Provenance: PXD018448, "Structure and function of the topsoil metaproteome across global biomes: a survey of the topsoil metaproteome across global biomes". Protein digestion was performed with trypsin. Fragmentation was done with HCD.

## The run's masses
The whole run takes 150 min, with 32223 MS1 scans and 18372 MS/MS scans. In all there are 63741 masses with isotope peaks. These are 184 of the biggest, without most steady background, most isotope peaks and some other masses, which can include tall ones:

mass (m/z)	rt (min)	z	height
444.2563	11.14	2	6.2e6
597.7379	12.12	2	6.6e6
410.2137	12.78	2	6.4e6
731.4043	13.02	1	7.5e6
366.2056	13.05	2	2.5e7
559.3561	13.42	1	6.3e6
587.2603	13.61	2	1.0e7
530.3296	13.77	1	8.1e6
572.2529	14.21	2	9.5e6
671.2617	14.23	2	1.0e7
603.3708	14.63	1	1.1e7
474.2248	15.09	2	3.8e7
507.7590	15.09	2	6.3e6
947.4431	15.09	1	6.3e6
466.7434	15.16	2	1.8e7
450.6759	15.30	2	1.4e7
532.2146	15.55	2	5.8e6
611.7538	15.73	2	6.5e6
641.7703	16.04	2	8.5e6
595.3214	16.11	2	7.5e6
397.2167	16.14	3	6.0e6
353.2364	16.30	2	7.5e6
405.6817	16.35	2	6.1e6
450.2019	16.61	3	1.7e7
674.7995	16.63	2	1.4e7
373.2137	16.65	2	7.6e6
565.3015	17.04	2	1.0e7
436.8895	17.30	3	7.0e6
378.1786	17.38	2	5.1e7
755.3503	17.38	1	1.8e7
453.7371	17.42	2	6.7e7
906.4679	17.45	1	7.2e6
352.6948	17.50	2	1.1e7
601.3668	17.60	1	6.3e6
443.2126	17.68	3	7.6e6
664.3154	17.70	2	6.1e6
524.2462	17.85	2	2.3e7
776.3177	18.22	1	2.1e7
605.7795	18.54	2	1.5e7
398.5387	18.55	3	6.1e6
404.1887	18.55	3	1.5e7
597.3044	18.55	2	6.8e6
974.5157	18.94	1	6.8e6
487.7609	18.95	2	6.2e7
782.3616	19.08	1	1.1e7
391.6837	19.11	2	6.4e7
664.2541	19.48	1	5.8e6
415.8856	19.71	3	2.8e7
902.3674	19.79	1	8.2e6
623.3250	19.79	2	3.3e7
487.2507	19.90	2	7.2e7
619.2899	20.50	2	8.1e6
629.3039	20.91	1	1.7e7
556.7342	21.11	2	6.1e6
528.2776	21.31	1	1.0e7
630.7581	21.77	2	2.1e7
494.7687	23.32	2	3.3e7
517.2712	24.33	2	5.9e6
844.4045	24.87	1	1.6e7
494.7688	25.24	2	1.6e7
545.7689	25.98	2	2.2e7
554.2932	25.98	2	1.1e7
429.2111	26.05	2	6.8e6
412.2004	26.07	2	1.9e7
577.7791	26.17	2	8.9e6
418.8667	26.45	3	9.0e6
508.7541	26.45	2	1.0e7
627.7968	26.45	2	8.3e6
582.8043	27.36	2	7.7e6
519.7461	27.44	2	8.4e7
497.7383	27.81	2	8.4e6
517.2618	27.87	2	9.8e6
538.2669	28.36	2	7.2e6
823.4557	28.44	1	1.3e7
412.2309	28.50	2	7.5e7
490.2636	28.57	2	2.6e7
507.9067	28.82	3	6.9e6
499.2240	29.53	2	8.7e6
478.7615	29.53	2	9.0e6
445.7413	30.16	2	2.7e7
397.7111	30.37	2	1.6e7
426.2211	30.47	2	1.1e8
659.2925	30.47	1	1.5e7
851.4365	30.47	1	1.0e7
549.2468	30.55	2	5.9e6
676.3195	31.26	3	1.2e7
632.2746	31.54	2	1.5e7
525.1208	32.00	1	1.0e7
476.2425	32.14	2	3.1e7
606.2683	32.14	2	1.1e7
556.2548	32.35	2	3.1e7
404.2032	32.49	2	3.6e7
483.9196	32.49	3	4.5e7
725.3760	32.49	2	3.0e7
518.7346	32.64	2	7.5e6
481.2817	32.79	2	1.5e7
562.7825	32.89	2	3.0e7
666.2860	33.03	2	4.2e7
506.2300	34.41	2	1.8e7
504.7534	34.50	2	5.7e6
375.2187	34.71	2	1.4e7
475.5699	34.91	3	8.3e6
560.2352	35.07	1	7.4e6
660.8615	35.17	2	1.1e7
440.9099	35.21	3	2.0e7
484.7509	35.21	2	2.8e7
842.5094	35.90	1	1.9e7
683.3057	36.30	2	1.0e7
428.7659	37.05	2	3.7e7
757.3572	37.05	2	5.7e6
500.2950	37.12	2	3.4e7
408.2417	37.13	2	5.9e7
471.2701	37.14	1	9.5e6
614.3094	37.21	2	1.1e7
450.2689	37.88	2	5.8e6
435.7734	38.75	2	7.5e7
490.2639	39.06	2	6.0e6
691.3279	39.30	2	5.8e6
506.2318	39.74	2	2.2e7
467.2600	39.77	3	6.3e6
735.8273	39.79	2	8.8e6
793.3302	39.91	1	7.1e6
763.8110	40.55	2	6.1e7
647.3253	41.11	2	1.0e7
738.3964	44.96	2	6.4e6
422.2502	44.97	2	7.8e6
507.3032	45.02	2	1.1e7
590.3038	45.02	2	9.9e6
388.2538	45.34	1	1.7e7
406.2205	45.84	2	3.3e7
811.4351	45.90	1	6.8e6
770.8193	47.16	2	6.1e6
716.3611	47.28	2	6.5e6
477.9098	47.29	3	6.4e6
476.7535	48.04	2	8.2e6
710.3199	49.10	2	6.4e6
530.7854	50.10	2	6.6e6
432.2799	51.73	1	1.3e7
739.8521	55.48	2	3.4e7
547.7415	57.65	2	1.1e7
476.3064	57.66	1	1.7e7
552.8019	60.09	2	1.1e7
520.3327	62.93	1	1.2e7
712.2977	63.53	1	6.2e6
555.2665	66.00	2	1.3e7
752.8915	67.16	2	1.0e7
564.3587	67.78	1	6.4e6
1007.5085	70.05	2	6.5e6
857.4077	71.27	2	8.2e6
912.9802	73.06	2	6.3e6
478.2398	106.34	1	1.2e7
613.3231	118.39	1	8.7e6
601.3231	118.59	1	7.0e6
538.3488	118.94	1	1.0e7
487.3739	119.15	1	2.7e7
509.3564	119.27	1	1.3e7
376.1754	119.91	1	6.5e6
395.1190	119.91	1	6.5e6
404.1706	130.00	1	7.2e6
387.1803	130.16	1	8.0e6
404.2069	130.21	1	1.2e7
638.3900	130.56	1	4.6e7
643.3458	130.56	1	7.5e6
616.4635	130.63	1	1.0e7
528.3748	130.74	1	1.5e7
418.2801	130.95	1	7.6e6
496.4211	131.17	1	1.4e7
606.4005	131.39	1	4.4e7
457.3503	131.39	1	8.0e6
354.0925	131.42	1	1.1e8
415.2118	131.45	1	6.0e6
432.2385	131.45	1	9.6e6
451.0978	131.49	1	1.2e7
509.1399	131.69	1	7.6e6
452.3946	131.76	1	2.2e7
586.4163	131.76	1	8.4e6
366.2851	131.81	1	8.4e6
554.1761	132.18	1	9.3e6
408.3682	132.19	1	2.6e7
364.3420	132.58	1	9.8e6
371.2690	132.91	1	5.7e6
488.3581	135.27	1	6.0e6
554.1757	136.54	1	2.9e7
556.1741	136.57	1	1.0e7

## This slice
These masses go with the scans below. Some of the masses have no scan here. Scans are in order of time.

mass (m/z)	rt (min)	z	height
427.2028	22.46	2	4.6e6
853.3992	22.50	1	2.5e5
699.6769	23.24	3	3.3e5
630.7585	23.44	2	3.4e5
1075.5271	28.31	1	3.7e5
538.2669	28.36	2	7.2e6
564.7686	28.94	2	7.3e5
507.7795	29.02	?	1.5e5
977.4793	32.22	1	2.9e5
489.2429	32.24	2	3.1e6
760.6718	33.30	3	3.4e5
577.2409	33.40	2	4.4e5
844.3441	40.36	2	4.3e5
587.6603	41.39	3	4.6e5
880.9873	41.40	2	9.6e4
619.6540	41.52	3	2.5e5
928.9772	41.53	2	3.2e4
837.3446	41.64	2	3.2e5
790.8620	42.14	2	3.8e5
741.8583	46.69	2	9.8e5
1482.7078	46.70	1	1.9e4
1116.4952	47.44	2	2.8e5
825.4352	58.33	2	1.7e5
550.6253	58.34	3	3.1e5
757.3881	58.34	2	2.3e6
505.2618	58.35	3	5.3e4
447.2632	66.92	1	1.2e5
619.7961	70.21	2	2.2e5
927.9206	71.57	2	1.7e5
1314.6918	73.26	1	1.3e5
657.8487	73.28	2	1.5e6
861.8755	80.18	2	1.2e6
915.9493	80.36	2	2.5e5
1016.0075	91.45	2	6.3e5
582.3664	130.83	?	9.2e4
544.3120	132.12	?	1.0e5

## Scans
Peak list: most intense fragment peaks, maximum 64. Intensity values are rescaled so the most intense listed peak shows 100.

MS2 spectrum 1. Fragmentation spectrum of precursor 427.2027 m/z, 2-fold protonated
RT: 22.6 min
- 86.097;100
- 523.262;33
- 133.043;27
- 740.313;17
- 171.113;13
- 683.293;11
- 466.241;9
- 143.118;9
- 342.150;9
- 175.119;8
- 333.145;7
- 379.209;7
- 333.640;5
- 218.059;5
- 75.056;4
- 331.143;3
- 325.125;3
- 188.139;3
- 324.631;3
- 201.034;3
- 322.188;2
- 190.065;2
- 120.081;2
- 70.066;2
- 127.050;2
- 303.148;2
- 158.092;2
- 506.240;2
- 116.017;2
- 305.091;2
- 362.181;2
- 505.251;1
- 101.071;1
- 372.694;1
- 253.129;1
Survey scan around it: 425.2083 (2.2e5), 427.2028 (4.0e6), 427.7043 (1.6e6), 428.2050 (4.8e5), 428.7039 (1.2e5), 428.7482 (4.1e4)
Interpretation: LGC(cam)GSGFR (prob. 0.99)
What each peak is: 86.097: L/I immonium | 523.262: y5 | 133.043: C(cam) immonium | 740.313: y7 | 171.113: b2 | 683.293: y6 | 466.241: y4 | 143.118: a2 | 342.150: y6++ | 175.119: y1 | 333.145: y6-H2O++ | 379.209: y3 | 333.640: y6-NH3++ | 218.059: int. GC(cam) | 331.143: b3 | 322.188: y2 | 190.065: int. GC(cam)-CO | 120.081: F immonium | 303.148: a3 | 158.092: y1-NH3 | 506.240: y5-NH3 | 305.091: int. C(cam)GS | 362.181: y3-NH3 | 505.251: y5-H2O | 253.129: y5-H2O++

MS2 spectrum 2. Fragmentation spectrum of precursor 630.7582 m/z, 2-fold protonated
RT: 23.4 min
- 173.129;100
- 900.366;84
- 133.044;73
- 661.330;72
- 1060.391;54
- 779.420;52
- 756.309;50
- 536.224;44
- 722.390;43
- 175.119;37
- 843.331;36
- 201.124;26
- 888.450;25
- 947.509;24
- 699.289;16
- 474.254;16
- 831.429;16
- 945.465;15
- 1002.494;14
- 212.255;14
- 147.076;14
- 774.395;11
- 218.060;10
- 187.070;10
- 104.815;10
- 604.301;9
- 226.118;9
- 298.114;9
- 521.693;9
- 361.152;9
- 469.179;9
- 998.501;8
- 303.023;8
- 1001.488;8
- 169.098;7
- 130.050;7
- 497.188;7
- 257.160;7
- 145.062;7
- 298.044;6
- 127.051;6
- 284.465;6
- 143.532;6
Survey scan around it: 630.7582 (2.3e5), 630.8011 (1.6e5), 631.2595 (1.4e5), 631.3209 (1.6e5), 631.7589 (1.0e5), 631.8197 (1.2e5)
Interpretation: SLC(cam)GSGYGC(cam)GSR (prob. 0.99)
What each peak is: 173.129: a2 | 900.366: y9 | 133.044: C(cam) immonium | 1060.391: y10 | 756.309: y7 | 536.224: y5 | 175.119: y1 | 843.331: y8 | 201.124: b2 | 699.289: y6 | 218.060: int. C(cam)G | 521.693: y10-H2O++ | 361.152: b3 | 145.062: int. GS | 127.051: int. GS-H2O

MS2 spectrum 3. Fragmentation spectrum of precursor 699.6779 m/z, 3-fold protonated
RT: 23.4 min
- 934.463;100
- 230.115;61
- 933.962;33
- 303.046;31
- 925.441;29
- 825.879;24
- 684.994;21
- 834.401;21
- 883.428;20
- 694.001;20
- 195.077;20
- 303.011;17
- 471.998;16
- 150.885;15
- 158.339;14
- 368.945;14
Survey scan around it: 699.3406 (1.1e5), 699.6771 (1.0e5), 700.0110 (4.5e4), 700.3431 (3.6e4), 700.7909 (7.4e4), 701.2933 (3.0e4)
Interpretation: TQTVVSRPC(cam)QTSC(cam)YRPR via the M+1 peak (prob. 0.60)
What each peak is: 934.463: y15++ M+1 | 230.115: b2 | 933.962: y15++ | 925.441: y15-NH3++ | 825.879: b14-H2O++ | 883.428: y14++

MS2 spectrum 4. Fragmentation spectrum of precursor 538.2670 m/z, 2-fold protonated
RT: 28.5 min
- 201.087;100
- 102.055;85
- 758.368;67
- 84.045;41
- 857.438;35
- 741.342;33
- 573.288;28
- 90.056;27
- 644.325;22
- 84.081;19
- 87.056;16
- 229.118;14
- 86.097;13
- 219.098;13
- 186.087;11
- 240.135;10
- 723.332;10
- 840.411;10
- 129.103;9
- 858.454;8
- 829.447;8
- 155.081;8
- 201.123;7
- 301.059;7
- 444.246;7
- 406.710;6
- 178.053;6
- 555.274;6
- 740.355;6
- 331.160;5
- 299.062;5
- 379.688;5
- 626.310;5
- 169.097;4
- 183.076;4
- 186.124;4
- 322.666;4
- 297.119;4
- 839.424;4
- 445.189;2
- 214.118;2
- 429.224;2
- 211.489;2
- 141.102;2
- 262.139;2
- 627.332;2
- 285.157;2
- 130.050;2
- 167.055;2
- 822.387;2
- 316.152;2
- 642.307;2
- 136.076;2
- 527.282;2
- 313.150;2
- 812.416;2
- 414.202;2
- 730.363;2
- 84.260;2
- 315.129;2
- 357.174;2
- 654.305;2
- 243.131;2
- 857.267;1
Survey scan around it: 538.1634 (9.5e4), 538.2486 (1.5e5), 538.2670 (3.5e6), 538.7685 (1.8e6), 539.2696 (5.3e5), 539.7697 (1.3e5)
Interpretation: KSDLEANVEA (prob. 0.99)
What each peak is: 201.087: y2-H2O | 102.055: E immonium | 758.368: b7 | 84.045: E-H2O immonium | 857.438: b8 | 741.342: b7-NH3 | 573.288: b5 | 90.056: y1 | 644.325: b6 | 84.081: K-NH3 immonium | 87.056: N immonium | 229.118: int. DL | 86.097: L/I immonium | 219.098: y2 | 186.087: int. AN | 840.411: b8-NH3 | 829.447: a8 | 201.123: int. DL-CO | 444.246: b4 | 555.274: b5-H2O | 740.355: b7-H2O | 331.160: b3 | 379.688: b7++ | 626.310: b6-H2O | 186.124: int. NV-CO | 322.666: b6++ | 297.119: int. EAN-H2O | 839.424: b8-H2O | 214.118: int. NV | 429.224: b8++ | 285.157: int. ANV | 316.152: int. SDL | 313.150: b3-H2O | 414.202: y4-H2O | 315.129: int. EAN

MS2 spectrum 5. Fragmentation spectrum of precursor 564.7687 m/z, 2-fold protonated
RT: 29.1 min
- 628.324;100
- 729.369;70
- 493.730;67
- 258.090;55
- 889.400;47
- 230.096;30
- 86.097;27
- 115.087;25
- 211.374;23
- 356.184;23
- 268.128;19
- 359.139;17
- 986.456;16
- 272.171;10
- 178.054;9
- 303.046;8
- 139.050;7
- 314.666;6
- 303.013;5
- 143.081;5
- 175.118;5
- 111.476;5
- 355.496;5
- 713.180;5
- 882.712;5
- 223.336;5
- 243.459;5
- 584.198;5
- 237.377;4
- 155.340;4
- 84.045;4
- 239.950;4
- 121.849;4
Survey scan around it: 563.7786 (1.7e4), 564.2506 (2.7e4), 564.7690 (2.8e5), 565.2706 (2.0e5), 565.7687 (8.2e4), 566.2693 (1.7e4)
Interpretation: AAPC(cam)TPC(cam)VPR (prob. 0.99)
What each peak is: 628.324: y5 | 729.369: y6 | 493.730: y8++ | 258.090: int. PC(cam) | 889.400: y7 | 230.096: int. PC(cam)-CO | 115.087: a2 | 356.184: y6-H2O++ | 359.139: int. PC(cam)T | 986.456: y8 | 272.171: y2 | 314.666: y5++ | 143.081: b2 | 175.118: y1

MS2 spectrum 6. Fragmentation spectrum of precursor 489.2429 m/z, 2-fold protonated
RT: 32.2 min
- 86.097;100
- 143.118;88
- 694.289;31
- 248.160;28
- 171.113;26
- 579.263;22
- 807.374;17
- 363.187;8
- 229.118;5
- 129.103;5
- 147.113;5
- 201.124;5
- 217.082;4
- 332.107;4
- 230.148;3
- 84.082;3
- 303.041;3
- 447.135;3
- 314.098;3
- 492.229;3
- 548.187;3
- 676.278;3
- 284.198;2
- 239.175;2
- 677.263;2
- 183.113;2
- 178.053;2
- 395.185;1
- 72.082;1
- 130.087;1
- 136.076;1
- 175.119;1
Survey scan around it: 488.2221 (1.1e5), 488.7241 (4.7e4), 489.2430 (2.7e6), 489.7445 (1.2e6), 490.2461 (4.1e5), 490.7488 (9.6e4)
Interpretation: GLLDSEDTK (prob. 0.99)
What each peak is: 86.097: L/I immonium | 143.118: a2 | 694.289: y6 | 248.160: y2 | 171.113: b2 | 579.263: y5 | 807.374: y7 | 363.187: y3 | 229.118: int. LD | 129.103: y1-H2O | 147.113: y1 | 201.124: int. LD-CO | 217.082: int. SE | 332.107: int. DSE | 230.148: y2-H2O | 84.082: K-NH3 immonium | 447.135: int. DSED | 314.098: int. DSE-H2O | 492.229: y4 | 676.278: y6-H2O | 284.198: b3 | 677.263: y6-NH3 | 395.185: y7-H2O++ | 130.087: y1-NH3

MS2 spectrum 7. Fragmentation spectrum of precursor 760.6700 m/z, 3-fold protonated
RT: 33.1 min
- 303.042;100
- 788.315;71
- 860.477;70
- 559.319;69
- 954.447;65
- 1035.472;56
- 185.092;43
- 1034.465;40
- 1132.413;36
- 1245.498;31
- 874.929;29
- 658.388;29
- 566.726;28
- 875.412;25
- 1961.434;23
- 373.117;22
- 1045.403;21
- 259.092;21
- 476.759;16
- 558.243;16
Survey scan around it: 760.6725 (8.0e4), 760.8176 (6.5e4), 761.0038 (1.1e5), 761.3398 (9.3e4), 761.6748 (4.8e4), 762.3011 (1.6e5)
Interpretation: DPC(cam)C(cam)C(cam)RPVSC(cam)QTTVSRPVT (prob. 0.90)
What each peak is: 860.477: y8 | 559.319: y5 | 954.447: y16++ | 185.092: a2 | 1034.465: y17++ | 658.388: y6 | 566.726: b9++ | 373.117: b3 | 1045.403: b8

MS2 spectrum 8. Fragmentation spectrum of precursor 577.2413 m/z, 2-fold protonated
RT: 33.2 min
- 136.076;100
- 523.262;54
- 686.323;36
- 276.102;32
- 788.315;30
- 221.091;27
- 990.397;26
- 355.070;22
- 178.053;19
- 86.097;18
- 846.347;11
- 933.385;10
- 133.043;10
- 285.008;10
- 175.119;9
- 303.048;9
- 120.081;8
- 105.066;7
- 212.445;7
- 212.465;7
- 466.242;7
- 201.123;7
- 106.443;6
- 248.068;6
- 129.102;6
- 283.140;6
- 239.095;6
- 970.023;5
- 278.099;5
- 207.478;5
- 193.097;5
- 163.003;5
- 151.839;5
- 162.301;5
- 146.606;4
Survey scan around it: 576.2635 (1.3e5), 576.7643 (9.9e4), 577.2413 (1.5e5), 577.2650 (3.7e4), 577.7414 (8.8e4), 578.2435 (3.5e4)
Interpretation: YGSC(cam)YGSGFR (prob. 0.99)
What each peak is: 136.076: Y immonium | 523.262: y5 | 686.323: y6 | 221.091: b2 | 990.397: y9 | 846.347: y7 | 933.385: y8 | 133.043: C(cam) immonium | 175.119: y1 | 120.081: F immonium | 466.242: y4 | 248.068: int. SC(cam) | 193.097: a2

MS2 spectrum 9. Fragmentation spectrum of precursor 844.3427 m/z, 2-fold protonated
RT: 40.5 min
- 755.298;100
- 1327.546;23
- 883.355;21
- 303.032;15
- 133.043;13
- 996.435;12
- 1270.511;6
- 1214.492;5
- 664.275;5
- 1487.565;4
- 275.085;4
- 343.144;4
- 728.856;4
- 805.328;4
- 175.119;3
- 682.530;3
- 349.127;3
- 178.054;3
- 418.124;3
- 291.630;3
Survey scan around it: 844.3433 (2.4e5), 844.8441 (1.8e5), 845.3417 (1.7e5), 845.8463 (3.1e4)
Interpretation: LSC(cam)GGGC(cam)LQPC(cam)C(cam)YR (prob. 0.99)
What each peak is: 755.298: y5 | 1327.546: y11 | 883.355: y6 | 133.043: C(cam) immonium | 996.435: y7 | 1270.511: y10 | 664.275: y11++ | 1487.565: y12 | 343.144: b3-H2O | 805.328: b8 | 175.119: y1 | 418.124: int. PC(cam)C(cam)

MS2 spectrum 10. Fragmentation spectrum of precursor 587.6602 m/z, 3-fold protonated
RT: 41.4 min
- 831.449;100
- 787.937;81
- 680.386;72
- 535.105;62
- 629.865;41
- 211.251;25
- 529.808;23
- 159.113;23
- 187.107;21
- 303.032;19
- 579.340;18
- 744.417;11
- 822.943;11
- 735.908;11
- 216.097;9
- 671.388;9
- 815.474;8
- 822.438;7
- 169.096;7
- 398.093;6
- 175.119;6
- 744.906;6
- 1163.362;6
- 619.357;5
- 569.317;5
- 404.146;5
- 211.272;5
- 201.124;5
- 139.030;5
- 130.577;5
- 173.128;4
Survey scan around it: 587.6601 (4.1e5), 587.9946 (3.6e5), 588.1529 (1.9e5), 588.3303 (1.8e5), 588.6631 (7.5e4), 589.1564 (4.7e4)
Interpretation: VSSQTTVSRPVTFVPR (prob. 0.99)
What each peak is: 831.449: y15++ | 787.937: y14++ | 680.386: y12++ | 629.865: y11++ | 529.808: y9++ | 159.113: a2 | 187.107: b2 | 579.340: y10++ | 744.417: y13++ | 822.943: y15-NH3++ | 735.908: y13-NH3++ | 216.097: int. SQ | 671.388: y12-H2O++ | 815.474: y7 | 822.438: y15-H2O++ | 169.096: b2-H2O | 175.119: y1 | 619.357: y5 | 201.124: int. TV | 173.128: int. TV-CO

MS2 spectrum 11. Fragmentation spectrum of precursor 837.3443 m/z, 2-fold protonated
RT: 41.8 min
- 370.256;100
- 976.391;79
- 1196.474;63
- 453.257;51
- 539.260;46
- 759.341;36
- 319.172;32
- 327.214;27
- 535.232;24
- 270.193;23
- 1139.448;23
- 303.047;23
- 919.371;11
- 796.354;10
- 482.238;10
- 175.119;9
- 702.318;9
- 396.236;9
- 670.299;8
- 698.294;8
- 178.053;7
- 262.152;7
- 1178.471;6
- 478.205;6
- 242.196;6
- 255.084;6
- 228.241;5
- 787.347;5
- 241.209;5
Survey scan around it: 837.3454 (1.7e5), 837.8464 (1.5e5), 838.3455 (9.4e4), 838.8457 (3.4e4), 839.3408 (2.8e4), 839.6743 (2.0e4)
Interpretation: RLGC(triox)GYGC(cam)GYGYGSR (prob. 0.90)
What each peak is: 976.391: y9 | 1196.474: y11 | 539.260: y5 | 759.341: y7 | 319.172: y3 | 327.214: b3 | 535.232: b5 | 270.193: b2 | 1139.448: y10 | 919.371: y8 | 482.238: y4 | 175.119: y1 | 702.318: y6 | 670.299: a6 | 698.294: b6 | 262.152: y2 | 1178.471: y11-H2O | 478.205: b4 | 242.196: a2

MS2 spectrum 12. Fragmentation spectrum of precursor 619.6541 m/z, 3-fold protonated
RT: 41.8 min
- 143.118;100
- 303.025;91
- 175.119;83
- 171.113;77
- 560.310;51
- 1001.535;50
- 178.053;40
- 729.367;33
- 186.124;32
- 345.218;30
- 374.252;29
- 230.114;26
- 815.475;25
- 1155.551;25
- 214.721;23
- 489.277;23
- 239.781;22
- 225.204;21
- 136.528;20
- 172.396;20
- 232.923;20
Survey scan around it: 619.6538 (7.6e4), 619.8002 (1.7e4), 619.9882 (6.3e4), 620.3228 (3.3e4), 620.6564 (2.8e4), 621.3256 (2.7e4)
Interpretation: AVTQAEQQGEAALADAKR (prob. 0.90)
What each peak is: 143.118: a2 | 175.119: y1 | 171.113: b2 | 560.310: y5 | 1001.535: y10 | 729.367: y14++ | 374.252: y3 | 230.114: int. TQ | 815.475: y8 | 489.277: y4

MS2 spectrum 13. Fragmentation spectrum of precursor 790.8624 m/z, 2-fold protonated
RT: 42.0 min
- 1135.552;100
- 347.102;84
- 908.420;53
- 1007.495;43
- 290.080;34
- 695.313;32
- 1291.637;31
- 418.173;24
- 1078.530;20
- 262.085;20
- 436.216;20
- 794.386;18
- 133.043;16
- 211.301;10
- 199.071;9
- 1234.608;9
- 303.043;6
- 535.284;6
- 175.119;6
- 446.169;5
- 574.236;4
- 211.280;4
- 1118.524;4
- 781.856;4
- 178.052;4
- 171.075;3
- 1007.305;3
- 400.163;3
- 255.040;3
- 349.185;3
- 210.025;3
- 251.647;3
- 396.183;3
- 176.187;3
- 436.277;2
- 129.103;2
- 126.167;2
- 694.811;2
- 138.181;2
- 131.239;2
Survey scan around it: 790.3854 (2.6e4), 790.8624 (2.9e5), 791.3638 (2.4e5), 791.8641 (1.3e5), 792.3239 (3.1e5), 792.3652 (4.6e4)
Interpretation: C(cam)EGVGAVNVC(cam)VSSSR (prob. 0.99)
What each peak is: 1135.552: y11 | 347.102: b3 | 908.420: y8 | 1007.495: y9 | 290.080: b2 | 695.313: y6 | 1291.637: y13 | 418.173: a4 | 1078.530: y10 | 262.085: a2 | 436.216: y4 | 794.386: y7 | 133.043: a1 | 1234.608: y12 | 535.284: y5 | 175.119: y1 | 446.169: b4 | 574.236: b6 | 1118.524: y11-NH3 | 781.856: prec-H2O++ | 349.185: y3

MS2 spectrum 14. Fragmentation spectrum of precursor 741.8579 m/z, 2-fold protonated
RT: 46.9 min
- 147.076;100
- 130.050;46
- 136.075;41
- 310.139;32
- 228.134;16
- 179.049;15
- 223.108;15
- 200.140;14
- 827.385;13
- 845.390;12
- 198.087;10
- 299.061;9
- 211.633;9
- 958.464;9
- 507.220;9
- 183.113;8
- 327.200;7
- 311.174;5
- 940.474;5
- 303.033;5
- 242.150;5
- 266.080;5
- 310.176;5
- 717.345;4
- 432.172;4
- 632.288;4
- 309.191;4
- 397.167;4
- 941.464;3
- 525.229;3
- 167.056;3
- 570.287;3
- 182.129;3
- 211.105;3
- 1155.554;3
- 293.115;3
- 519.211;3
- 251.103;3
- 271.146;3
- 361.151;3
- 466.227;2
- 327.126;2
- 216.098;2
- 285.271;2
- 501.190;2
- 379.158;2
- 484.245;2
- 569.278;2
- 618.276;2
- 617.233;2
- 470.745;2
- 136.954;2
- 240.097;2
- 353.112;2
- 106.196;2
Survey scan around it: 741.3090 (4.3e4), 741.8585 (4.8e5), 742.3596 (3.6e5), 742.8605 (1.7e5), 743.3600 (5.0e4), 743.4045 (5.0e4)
Interpretation: QVVSSSEQLQSYQ (prob. 0.99)
What each peak is: 147.076: y1 | 130.050: y1-NH3 | 136.075: Y immonium | 310.139: y2 | 228.134: b2 | 223.108: int. SY-CO | 200.140: a2 | 827.385: b8-H2O | 845.390: b8 | 198.087: int. QS-H2O | 507.220: y4-H2O | 327.200: b3 | 940.474: b9-H2O | 242.150: int. QL | 310.176: b3-NH3 | 717.345: b7 | 432.172: int. SSEQ | 309.191: b3-H2O | 397.167: y3 | 941.464: b9-NH3 | 525.229: y4 | 570.287: b6-H2O | 211.105: b2-NH3 | 1155.554: b11-H2O | 293.115: y2-NH3 | 251.103: int. SY | 216.098: int. QS | 379.158: y3-H2O | 484.245: b5-NH3

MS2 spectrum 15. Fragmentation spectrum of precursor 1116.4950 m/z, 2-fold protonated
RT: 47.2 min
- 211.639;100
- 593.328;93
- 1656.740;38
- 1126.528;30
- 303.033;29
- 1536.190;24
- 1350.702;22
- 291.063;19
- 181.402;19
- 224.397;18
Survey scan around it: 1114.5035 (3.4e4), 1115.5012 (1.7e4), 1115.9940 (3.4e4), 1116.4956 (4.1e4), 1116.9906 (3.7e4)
Interpretation: ATIC(cam)EPSC(cam)SVSSC(cam)AQPVSYK via the M+1 peak (prob. 0.60)
What each peak is: 593.328: y5 | 1656.740: y15 | 1126.528: y10

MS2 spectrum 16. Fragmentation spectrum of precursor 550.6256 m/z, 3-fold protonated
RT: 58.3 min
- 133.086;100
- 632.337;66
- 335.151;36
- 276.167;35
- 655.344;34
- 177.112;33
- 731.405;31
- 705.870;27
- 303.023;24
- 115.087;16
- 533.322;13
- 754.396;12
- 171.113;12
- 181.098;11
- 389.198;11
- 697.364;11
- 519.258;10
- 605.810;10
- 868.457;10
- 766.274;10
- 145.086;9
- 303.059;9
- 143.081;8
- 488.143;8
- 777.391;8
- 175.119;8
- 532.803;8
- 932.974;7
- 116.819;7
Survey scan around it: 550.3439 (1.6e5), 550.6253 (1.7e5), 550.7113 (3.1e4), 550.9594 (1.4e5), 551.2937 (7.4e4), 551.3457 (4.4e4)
Interpretation: AAPTVDLNHVLNETR (prob. 0.99)
What each peak is: 632.337: y5 | 276.167: y2 | 655.344: y11++ | 731.405: y6 | 705.870: y12++ | 115.087: a2 | 754.396: y13++ | 697.364: y12-NH3++ | 519.258: y4 | 605.810: y10++ | 868.457: y7 | 143.081: b2 | 175.119: y1

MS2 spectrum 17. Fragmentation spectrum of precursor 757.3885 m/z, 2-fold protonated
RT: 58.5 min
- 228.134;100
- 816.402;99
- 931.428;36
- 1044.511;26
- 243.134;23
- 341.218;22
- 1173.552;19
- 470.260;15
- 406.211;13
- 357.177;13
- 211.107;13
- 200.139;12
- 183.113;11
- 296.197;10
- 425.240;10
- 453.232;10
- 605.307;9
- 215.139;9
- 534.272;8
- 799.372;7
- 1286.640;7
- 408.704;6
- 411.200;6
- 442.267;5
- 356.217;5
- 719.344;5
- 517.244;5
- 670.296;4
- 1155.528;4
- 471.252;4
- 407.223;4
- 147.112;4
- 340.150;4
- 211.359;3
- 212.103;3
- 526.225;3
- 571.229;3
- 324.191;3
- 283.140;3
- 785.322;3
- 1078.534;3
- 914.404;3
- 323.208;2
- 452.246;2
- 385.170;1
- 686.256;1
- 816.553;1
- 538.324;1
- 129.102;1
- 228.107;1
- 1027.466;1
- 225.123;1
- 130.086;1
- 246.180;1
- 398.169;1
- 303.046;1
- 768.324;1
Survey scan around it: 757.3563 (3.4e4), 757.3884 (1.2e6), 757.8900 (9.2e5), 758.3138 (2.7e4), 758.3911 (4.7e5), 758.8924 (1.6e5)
Interpretation: LNLEIDPNAQC(cam)VK (prob. 0.99)
What each peak is: 228.134: b2 | 816.402: y7 | 931.428: y8 | 1044.511: y9 | 243.134: int. LE | 341.218: b3 | 1173.552: y10 | 470.260: b4 | 406.211: y3 | 357.177: int. NLE | 211.107: b2-NH3 | 200.139: a2 | 453.232: b4-NH3 | 605.307: y5 | 215.139: int. LE-CO | 534.272: y4 | 799.372: y7-NH3 | 1286.640: y11 | 408.704: y7++ | 411.200: int. PNAQ | 442.267: a4 | 356.217: int. LEI | 719.344: y6 | 517.244: y4-NH3 | 670.296: int. PNAQC(cam)V | 147.112: y1 | 212.103: int. PN | 571.229: int. PNAQC(cam) | 324.191: b3-NH3 | 283.140: int. PNA | 914.404: y8-NH3 | 323.208: b3-H2O | 452.246: b4-H2O | 129.102: y1-H2O | 225.123: int. LE-H2O | 130.086: y1-NH3 | 246.180: y2 | 398.169: int. DPNA

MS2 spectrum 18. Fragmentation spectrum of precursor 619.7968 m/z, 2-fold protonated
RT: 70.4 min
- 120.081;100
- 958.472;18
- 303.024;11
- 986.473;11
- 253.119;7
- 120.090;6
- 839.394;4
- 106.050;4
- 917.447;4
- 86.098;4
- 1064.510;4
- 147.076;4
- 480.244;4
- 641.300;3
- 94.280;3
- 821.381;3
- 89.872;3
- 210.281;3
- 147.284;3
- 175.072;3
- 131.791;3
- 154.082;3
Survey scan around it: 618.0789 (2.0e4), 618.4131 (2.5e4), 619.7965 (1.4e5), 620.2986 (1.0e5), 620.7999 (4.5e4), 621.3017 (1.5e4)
Interpretation: SSFYRPTFFS (prob. 0.99)
What each peak is: 120.081: F immonium | 958.472: a8 | 986.473: b8 | 253.119: y2 | 839.394: b7 | 106.050: y1 | 917.447: y7 | 1064.510: y8 | 147.076: a2 | 641.300: b5 | 821.381: b7-H2O | 175.072: b2

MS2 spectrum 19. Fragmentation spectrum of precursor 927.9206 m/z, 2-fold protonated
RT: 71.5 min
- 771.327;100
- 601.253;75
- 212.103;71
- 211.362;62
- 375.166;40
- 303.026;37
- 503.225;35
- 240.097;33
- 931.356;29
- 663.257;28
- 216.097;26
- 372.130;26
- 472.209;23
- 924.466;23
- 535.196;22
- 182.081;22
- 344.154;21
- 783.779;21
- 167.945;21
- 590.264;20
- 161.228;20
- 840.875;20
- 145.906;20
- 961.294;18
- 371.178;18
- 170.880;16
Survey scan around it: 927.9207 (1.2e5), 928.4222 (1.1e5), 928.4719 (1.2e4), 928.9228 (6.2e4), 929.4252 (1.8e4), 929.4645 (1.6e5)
Interpretation: SQQQEPLLC(cam)PNYQSY (prob. 0.99)
What each peak is: 771.327: y6 | 601.253: b5 | 375.166: int. PNY | 503.225: int. PNYQ | 931.356: y7 | 216.097: b2 | 372.130: int. C(cam)PN | 472.209: b4 | 924.466: b8 | 535.196: int. C(cam)PNY | 182.081: y1 | 344.154: b3

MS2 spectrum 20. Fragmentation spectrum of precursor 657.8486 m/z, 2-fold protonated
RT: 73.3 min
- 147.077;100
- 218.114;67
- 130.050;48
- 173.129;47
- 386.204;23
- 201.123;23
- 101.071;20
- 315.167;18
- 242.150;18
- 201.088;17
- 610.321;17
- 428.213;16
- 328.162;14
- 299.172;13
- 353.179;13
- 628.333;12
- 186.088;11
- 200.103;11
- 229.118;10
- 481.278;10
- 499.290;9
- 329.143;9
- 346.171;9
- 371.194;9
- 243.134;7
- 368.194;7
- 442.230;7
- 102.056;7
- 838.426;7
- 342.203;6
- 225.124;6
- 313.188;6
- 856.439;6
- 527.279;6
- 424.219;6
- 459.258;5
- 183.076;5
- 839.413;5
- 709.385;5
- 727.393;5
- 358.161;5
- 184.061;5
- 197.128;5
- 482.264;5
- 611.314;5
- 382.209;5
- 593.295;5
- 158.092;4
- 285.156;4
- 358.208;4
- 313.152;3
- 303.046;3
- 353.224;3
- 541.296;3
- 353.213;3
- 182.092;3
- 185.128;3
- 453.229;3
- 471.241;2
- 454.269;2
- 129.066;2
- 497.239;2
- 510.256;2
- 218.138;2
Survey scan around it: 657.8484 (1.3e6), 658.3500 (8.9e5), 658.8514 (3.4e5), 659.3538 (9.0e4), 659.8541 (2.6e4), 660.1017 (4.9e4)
Interpretation: TVNALEVELQAQ (prob. 0.99)
What each peak is: 147.077: y1 | 218.114: y2 | 130.050: y1-NH3 | 173.129: a2 | 386.204: b4 | 201.123: b2 | 101.071: Q immonium | 315.167: b3 | 242.150: int. LQ | 201.088: y2-NH3 | 610.321: b6-H2O | 428.213: int. NALE | 328.162: y3-H2O | 299.172: int. NAL | 628.333: b6 | 186.088: int. NA | 200.103: y2-H2O | 229.118: int. EV | 481.278: b5-H2O | 499.290: b5 | 329.143: y3-NH3 | 346.171: y3 | 371.194: int. ELQ | 243.134: int. LE | 368.194: b4-H2O | 442.230: y4-NH3 | 102.056: E immonium | 838.426: b8-H2O | 342.203: int. LEV | 225.124: int. LE-H2O | 313.188: int. LQA | 856.439: b8 | 459.258: y4 | 839.413: b8-NH3 | 709.385: b7-H2O | 727.393: b7 | 358.161: int. EVE | 482.264: b5-NH3 | 611.314: b6-NH3 | 158.092: int. NA-CO | 285.156: int. VNA | 358.208: a4 | 185.128: int. AL | 129.066: y1-H2O

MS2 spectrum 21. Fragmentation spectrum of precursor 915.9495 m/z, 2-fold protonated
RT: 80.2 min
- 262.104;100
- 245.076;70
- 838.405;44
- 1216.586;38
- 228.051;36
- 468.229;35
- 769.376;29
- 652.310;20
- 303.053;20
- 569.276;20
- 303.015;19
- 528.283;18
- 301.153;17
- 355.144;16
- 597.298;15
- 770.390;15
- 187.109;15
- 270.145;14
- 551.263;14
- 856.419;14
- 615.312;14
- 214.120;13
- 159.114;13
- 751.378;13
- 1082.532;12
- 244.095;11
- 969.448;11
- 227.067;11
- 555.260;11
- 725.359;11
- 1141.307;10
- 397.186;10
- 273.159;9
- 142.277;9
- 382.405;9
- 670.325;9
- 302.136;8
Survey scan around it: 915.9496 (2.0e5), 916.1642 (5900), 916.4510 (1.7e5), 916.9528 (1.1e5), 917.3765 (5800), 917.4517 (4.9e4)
Interpretation: SGGVGGLSPPC(cam)ITTVSVNE (prob. 0.90)
What each peak is: 262.104: y2 | 245.076: y2-NH3 | 1216.586: y11 | 468.229: int. PPC(cam)I | 569.276: int. PPC(cam)IT | 528.283: b7 | 301.153: b4 | 355.144: int. PPC(cam) | 597.298: b8-H2O | 187.109: int. VS | 615.312: b8 | 214.120: int. VN | 159.114: int. VS-CO | 1082.532: b12 | 244.095: y2-H2O | 969.448: b11 | 397.186: b6-H2O | 670.325: int. PPC(cam)ITT

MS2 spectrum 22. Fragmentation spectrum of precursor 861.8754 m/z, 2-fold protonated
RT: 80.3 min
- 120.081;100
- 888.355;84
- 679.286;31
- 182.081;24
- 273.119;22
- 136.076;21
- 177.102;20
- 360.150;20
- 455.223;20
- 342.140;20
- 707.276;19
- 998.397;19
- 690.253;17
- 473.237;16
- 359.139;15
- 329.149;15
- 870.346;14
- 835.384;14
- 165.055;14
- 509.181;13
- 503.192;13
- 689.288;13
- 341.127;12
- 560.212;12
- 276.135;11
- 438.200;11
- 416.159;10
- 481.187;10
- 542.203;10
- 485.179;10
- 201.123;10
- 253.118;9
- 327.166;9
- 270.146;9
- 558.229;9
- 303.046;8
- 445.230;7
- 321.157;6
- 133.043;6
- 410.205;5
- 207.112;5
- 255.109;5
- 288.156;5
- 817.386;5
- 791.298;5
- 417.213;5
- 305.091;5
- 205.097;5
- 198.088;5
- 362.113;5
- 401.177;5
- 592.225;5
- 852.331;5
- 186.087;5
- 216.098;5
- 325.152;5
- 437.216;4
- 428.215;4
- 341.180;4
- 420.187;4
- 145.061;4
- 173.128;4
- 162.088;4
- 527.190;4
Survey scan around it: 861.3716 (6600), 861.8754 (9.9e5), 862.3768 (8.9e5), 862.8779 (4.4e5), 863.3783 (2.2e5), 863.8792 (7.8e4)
Interpretation: SGQSLSFQPTC(cam)GSGFY (prob. 0.99)
What each peak is: 120.081: F immonium | 888.355: y8 | 182.081: y1 | 273.119: b3 | 136.076: Y immonium | 177.102: int. GF-CO | 360.150: b4 | 455.223: b5-H2O | 342.140: b4-H2O | 998.397: y9-H2O | 690.253: y6 | 473.237: b5 | 359.139: int. PTC(cam) | 329.149: y2 | 870.346: y8-H2O | 835.384: b8 | 503.192: int. PTC(cam)GS | 341.127: int. PTC(cam)-H2O | 560.212: int. PTC(cam)GSG | 276.135: int. FQ | 416.159: int. PTC(cam)G | 201.123: int. SL | 327.166: int. QPT | 270.146: int. SLS-H2O | 133.043: C(cam) immonium | 255.109: b3-H2O | 288.156: int. SLS | 817.386: b8-H2O | 791.298: y7 | 305.091: int. C(cam)GS | 205.097: int. GF | 198.088: int. QS-H2O | 362.113: int. C(cam)GSG | 186.087: int. GQ | 216.098: int. QS | 145.061: b2 | 173.128: int. SL-CO

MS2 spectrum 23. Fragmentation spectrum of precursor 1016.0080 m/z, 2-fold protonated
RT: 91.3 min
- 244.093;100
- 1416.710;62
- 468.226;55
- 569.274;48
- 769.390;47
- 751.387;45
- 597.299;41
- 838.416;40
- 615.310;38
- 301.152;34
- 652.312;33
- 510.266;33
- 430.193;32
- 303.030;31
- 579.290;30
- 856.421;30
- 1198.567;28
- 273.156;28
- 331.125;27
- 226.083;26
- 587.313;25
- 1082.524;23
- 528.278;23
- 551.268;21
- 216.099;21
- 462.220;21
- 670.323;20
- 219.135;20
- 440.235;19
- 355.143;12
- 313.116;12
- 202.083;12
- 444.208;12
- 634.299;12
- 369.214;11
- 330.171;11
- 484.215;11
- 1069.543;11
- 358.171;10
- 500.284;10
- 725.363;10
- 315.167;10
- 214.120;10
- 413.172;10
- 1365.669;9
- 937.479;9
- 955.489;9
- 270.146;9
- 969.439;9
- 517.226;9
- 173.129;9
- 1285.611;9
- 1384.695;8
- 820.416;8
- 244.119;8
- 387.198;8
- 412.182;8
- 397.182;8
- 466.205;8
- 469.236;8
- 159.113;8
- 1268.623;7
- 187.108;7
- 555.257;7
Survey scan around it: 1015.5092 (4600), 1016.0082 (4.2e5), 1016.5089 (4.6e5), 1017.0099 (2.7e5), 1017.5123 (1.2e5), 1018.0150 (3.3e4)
Against scan 21, this peptide measures about 200.12 Da heavier. Shared peaks include that scan's b4, b7, b8, b11 and b12. Moved by the same mass: scan 21's y2 to 462.220 (y4 here), y11 to 1416.710 (y13 here).
Interpretation: SGGVGGLSPPC(cam)ITTVSVNESL (prob. 0.90)
What each peak is: 1416.710: y13 | 468.226: int. PPC(cam)I | 569.274: int. PPC(cam)IT | 597.299: b8-H2O | 615.310: b8 | 301.152: b4 | 510.266: b7-H2O | 430.193: int. SVNE | 273.156: a4 | 331.125: int. NES | 587.313: a8 | 1082.524: b12 | 528.278: b7 | 462.220: y4 | 670.323: int. PPC(cam)ITT | 219.135: y2 | 355.143: int. PPC(cam) | 313.116: int. NES-H2O | 202.083: b3 | 444.208: y4-H2O | 330.171: y3-H2O | 358.171: b5 | 500.284: a7 | 315.167: int. GGLS | 214.120: int. GGV | 1365.669: b15-H2O | 969.439: b11 | 397.182: b6-H2O

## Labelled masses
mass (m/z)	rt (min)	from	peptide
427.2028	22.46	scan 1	LGC(cam)GSGFR
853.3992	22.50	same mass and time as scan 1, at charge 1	LGC(cam)GSGFR
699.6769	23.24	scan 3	TQTVVSRPC(cam)QTSC(cam)YRPR via the M+1 peak (uncertain)
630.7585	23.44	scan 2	SLC(cam)GSGYGC(cam)GSR
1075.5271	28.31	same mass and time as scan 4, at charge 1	KSDLEANVEA
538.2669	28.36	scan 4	KSDLEANVEA
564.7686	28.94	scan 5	AAPC(cam)TPC(cam)VPR
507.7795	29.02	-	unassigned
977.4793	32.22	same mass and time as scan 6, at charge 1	GLLDSEDTK
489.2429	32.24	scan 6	GLLDSEDTK
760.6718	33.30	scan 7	DPC(cam)C(cam)C(cam)RPVSC(cam)QTTVSRPVT
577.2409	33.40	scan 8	YGSC(cam)YGSGFR
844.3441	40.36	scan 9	LSC(cam)GGGC(cam)LQPC(cam)C(cam)YR
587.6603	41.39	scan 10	VSSQTTVSRPVTFVPR
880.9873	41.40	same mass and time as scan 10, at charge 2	VSSQTTVSRPVTFVPR
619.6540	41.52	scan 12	AVTQAEQQGEAALADAKR
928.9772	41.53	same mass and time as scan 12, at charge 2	AVTQAEQQGEAALADAKR
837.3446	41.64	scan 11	RLGC(triox)GYGC(cam)GYGYGSR
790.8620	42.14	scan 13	C(cam)EGVGAVNVC(cam)VSSSR
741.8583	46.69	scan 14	QVVSSSEQLQSYQ
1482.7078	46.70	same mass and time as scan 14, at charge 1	QVVSSSEQLQSYQ
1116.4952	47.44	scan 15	ATIC(cam)EPSC(cam)SVSSC(cam)AQPVSYK via the M+1 peak (uncertain)
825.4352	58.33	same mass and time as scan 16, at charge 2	AAPTVDLNHVLNETR
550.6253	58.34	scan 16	AAPTVDLNHVLNETR
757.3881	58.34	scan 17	LNLEIDPNAQC(cam)VK
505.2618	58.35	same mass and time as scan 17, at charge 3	LNLEIDPNAQC(cam)VK
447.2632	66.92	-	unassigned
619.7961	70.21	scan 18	SSFYRPTFFS
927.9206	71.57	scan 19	SQQQEPLLC(cam)PNYQSY
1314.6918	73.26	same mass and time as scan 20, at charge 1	TVNALEVELQAQ
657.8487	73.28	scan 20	TVNALEVELQAQ
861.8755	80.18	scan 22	SGQSLSFQPTC(cam)GSGFY
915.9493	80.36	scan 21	SGGVGGLSPPC(cam)ITTVSVNE
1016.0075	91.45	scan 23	SGGVGGLSPPC(cam)ITTVSVNESL
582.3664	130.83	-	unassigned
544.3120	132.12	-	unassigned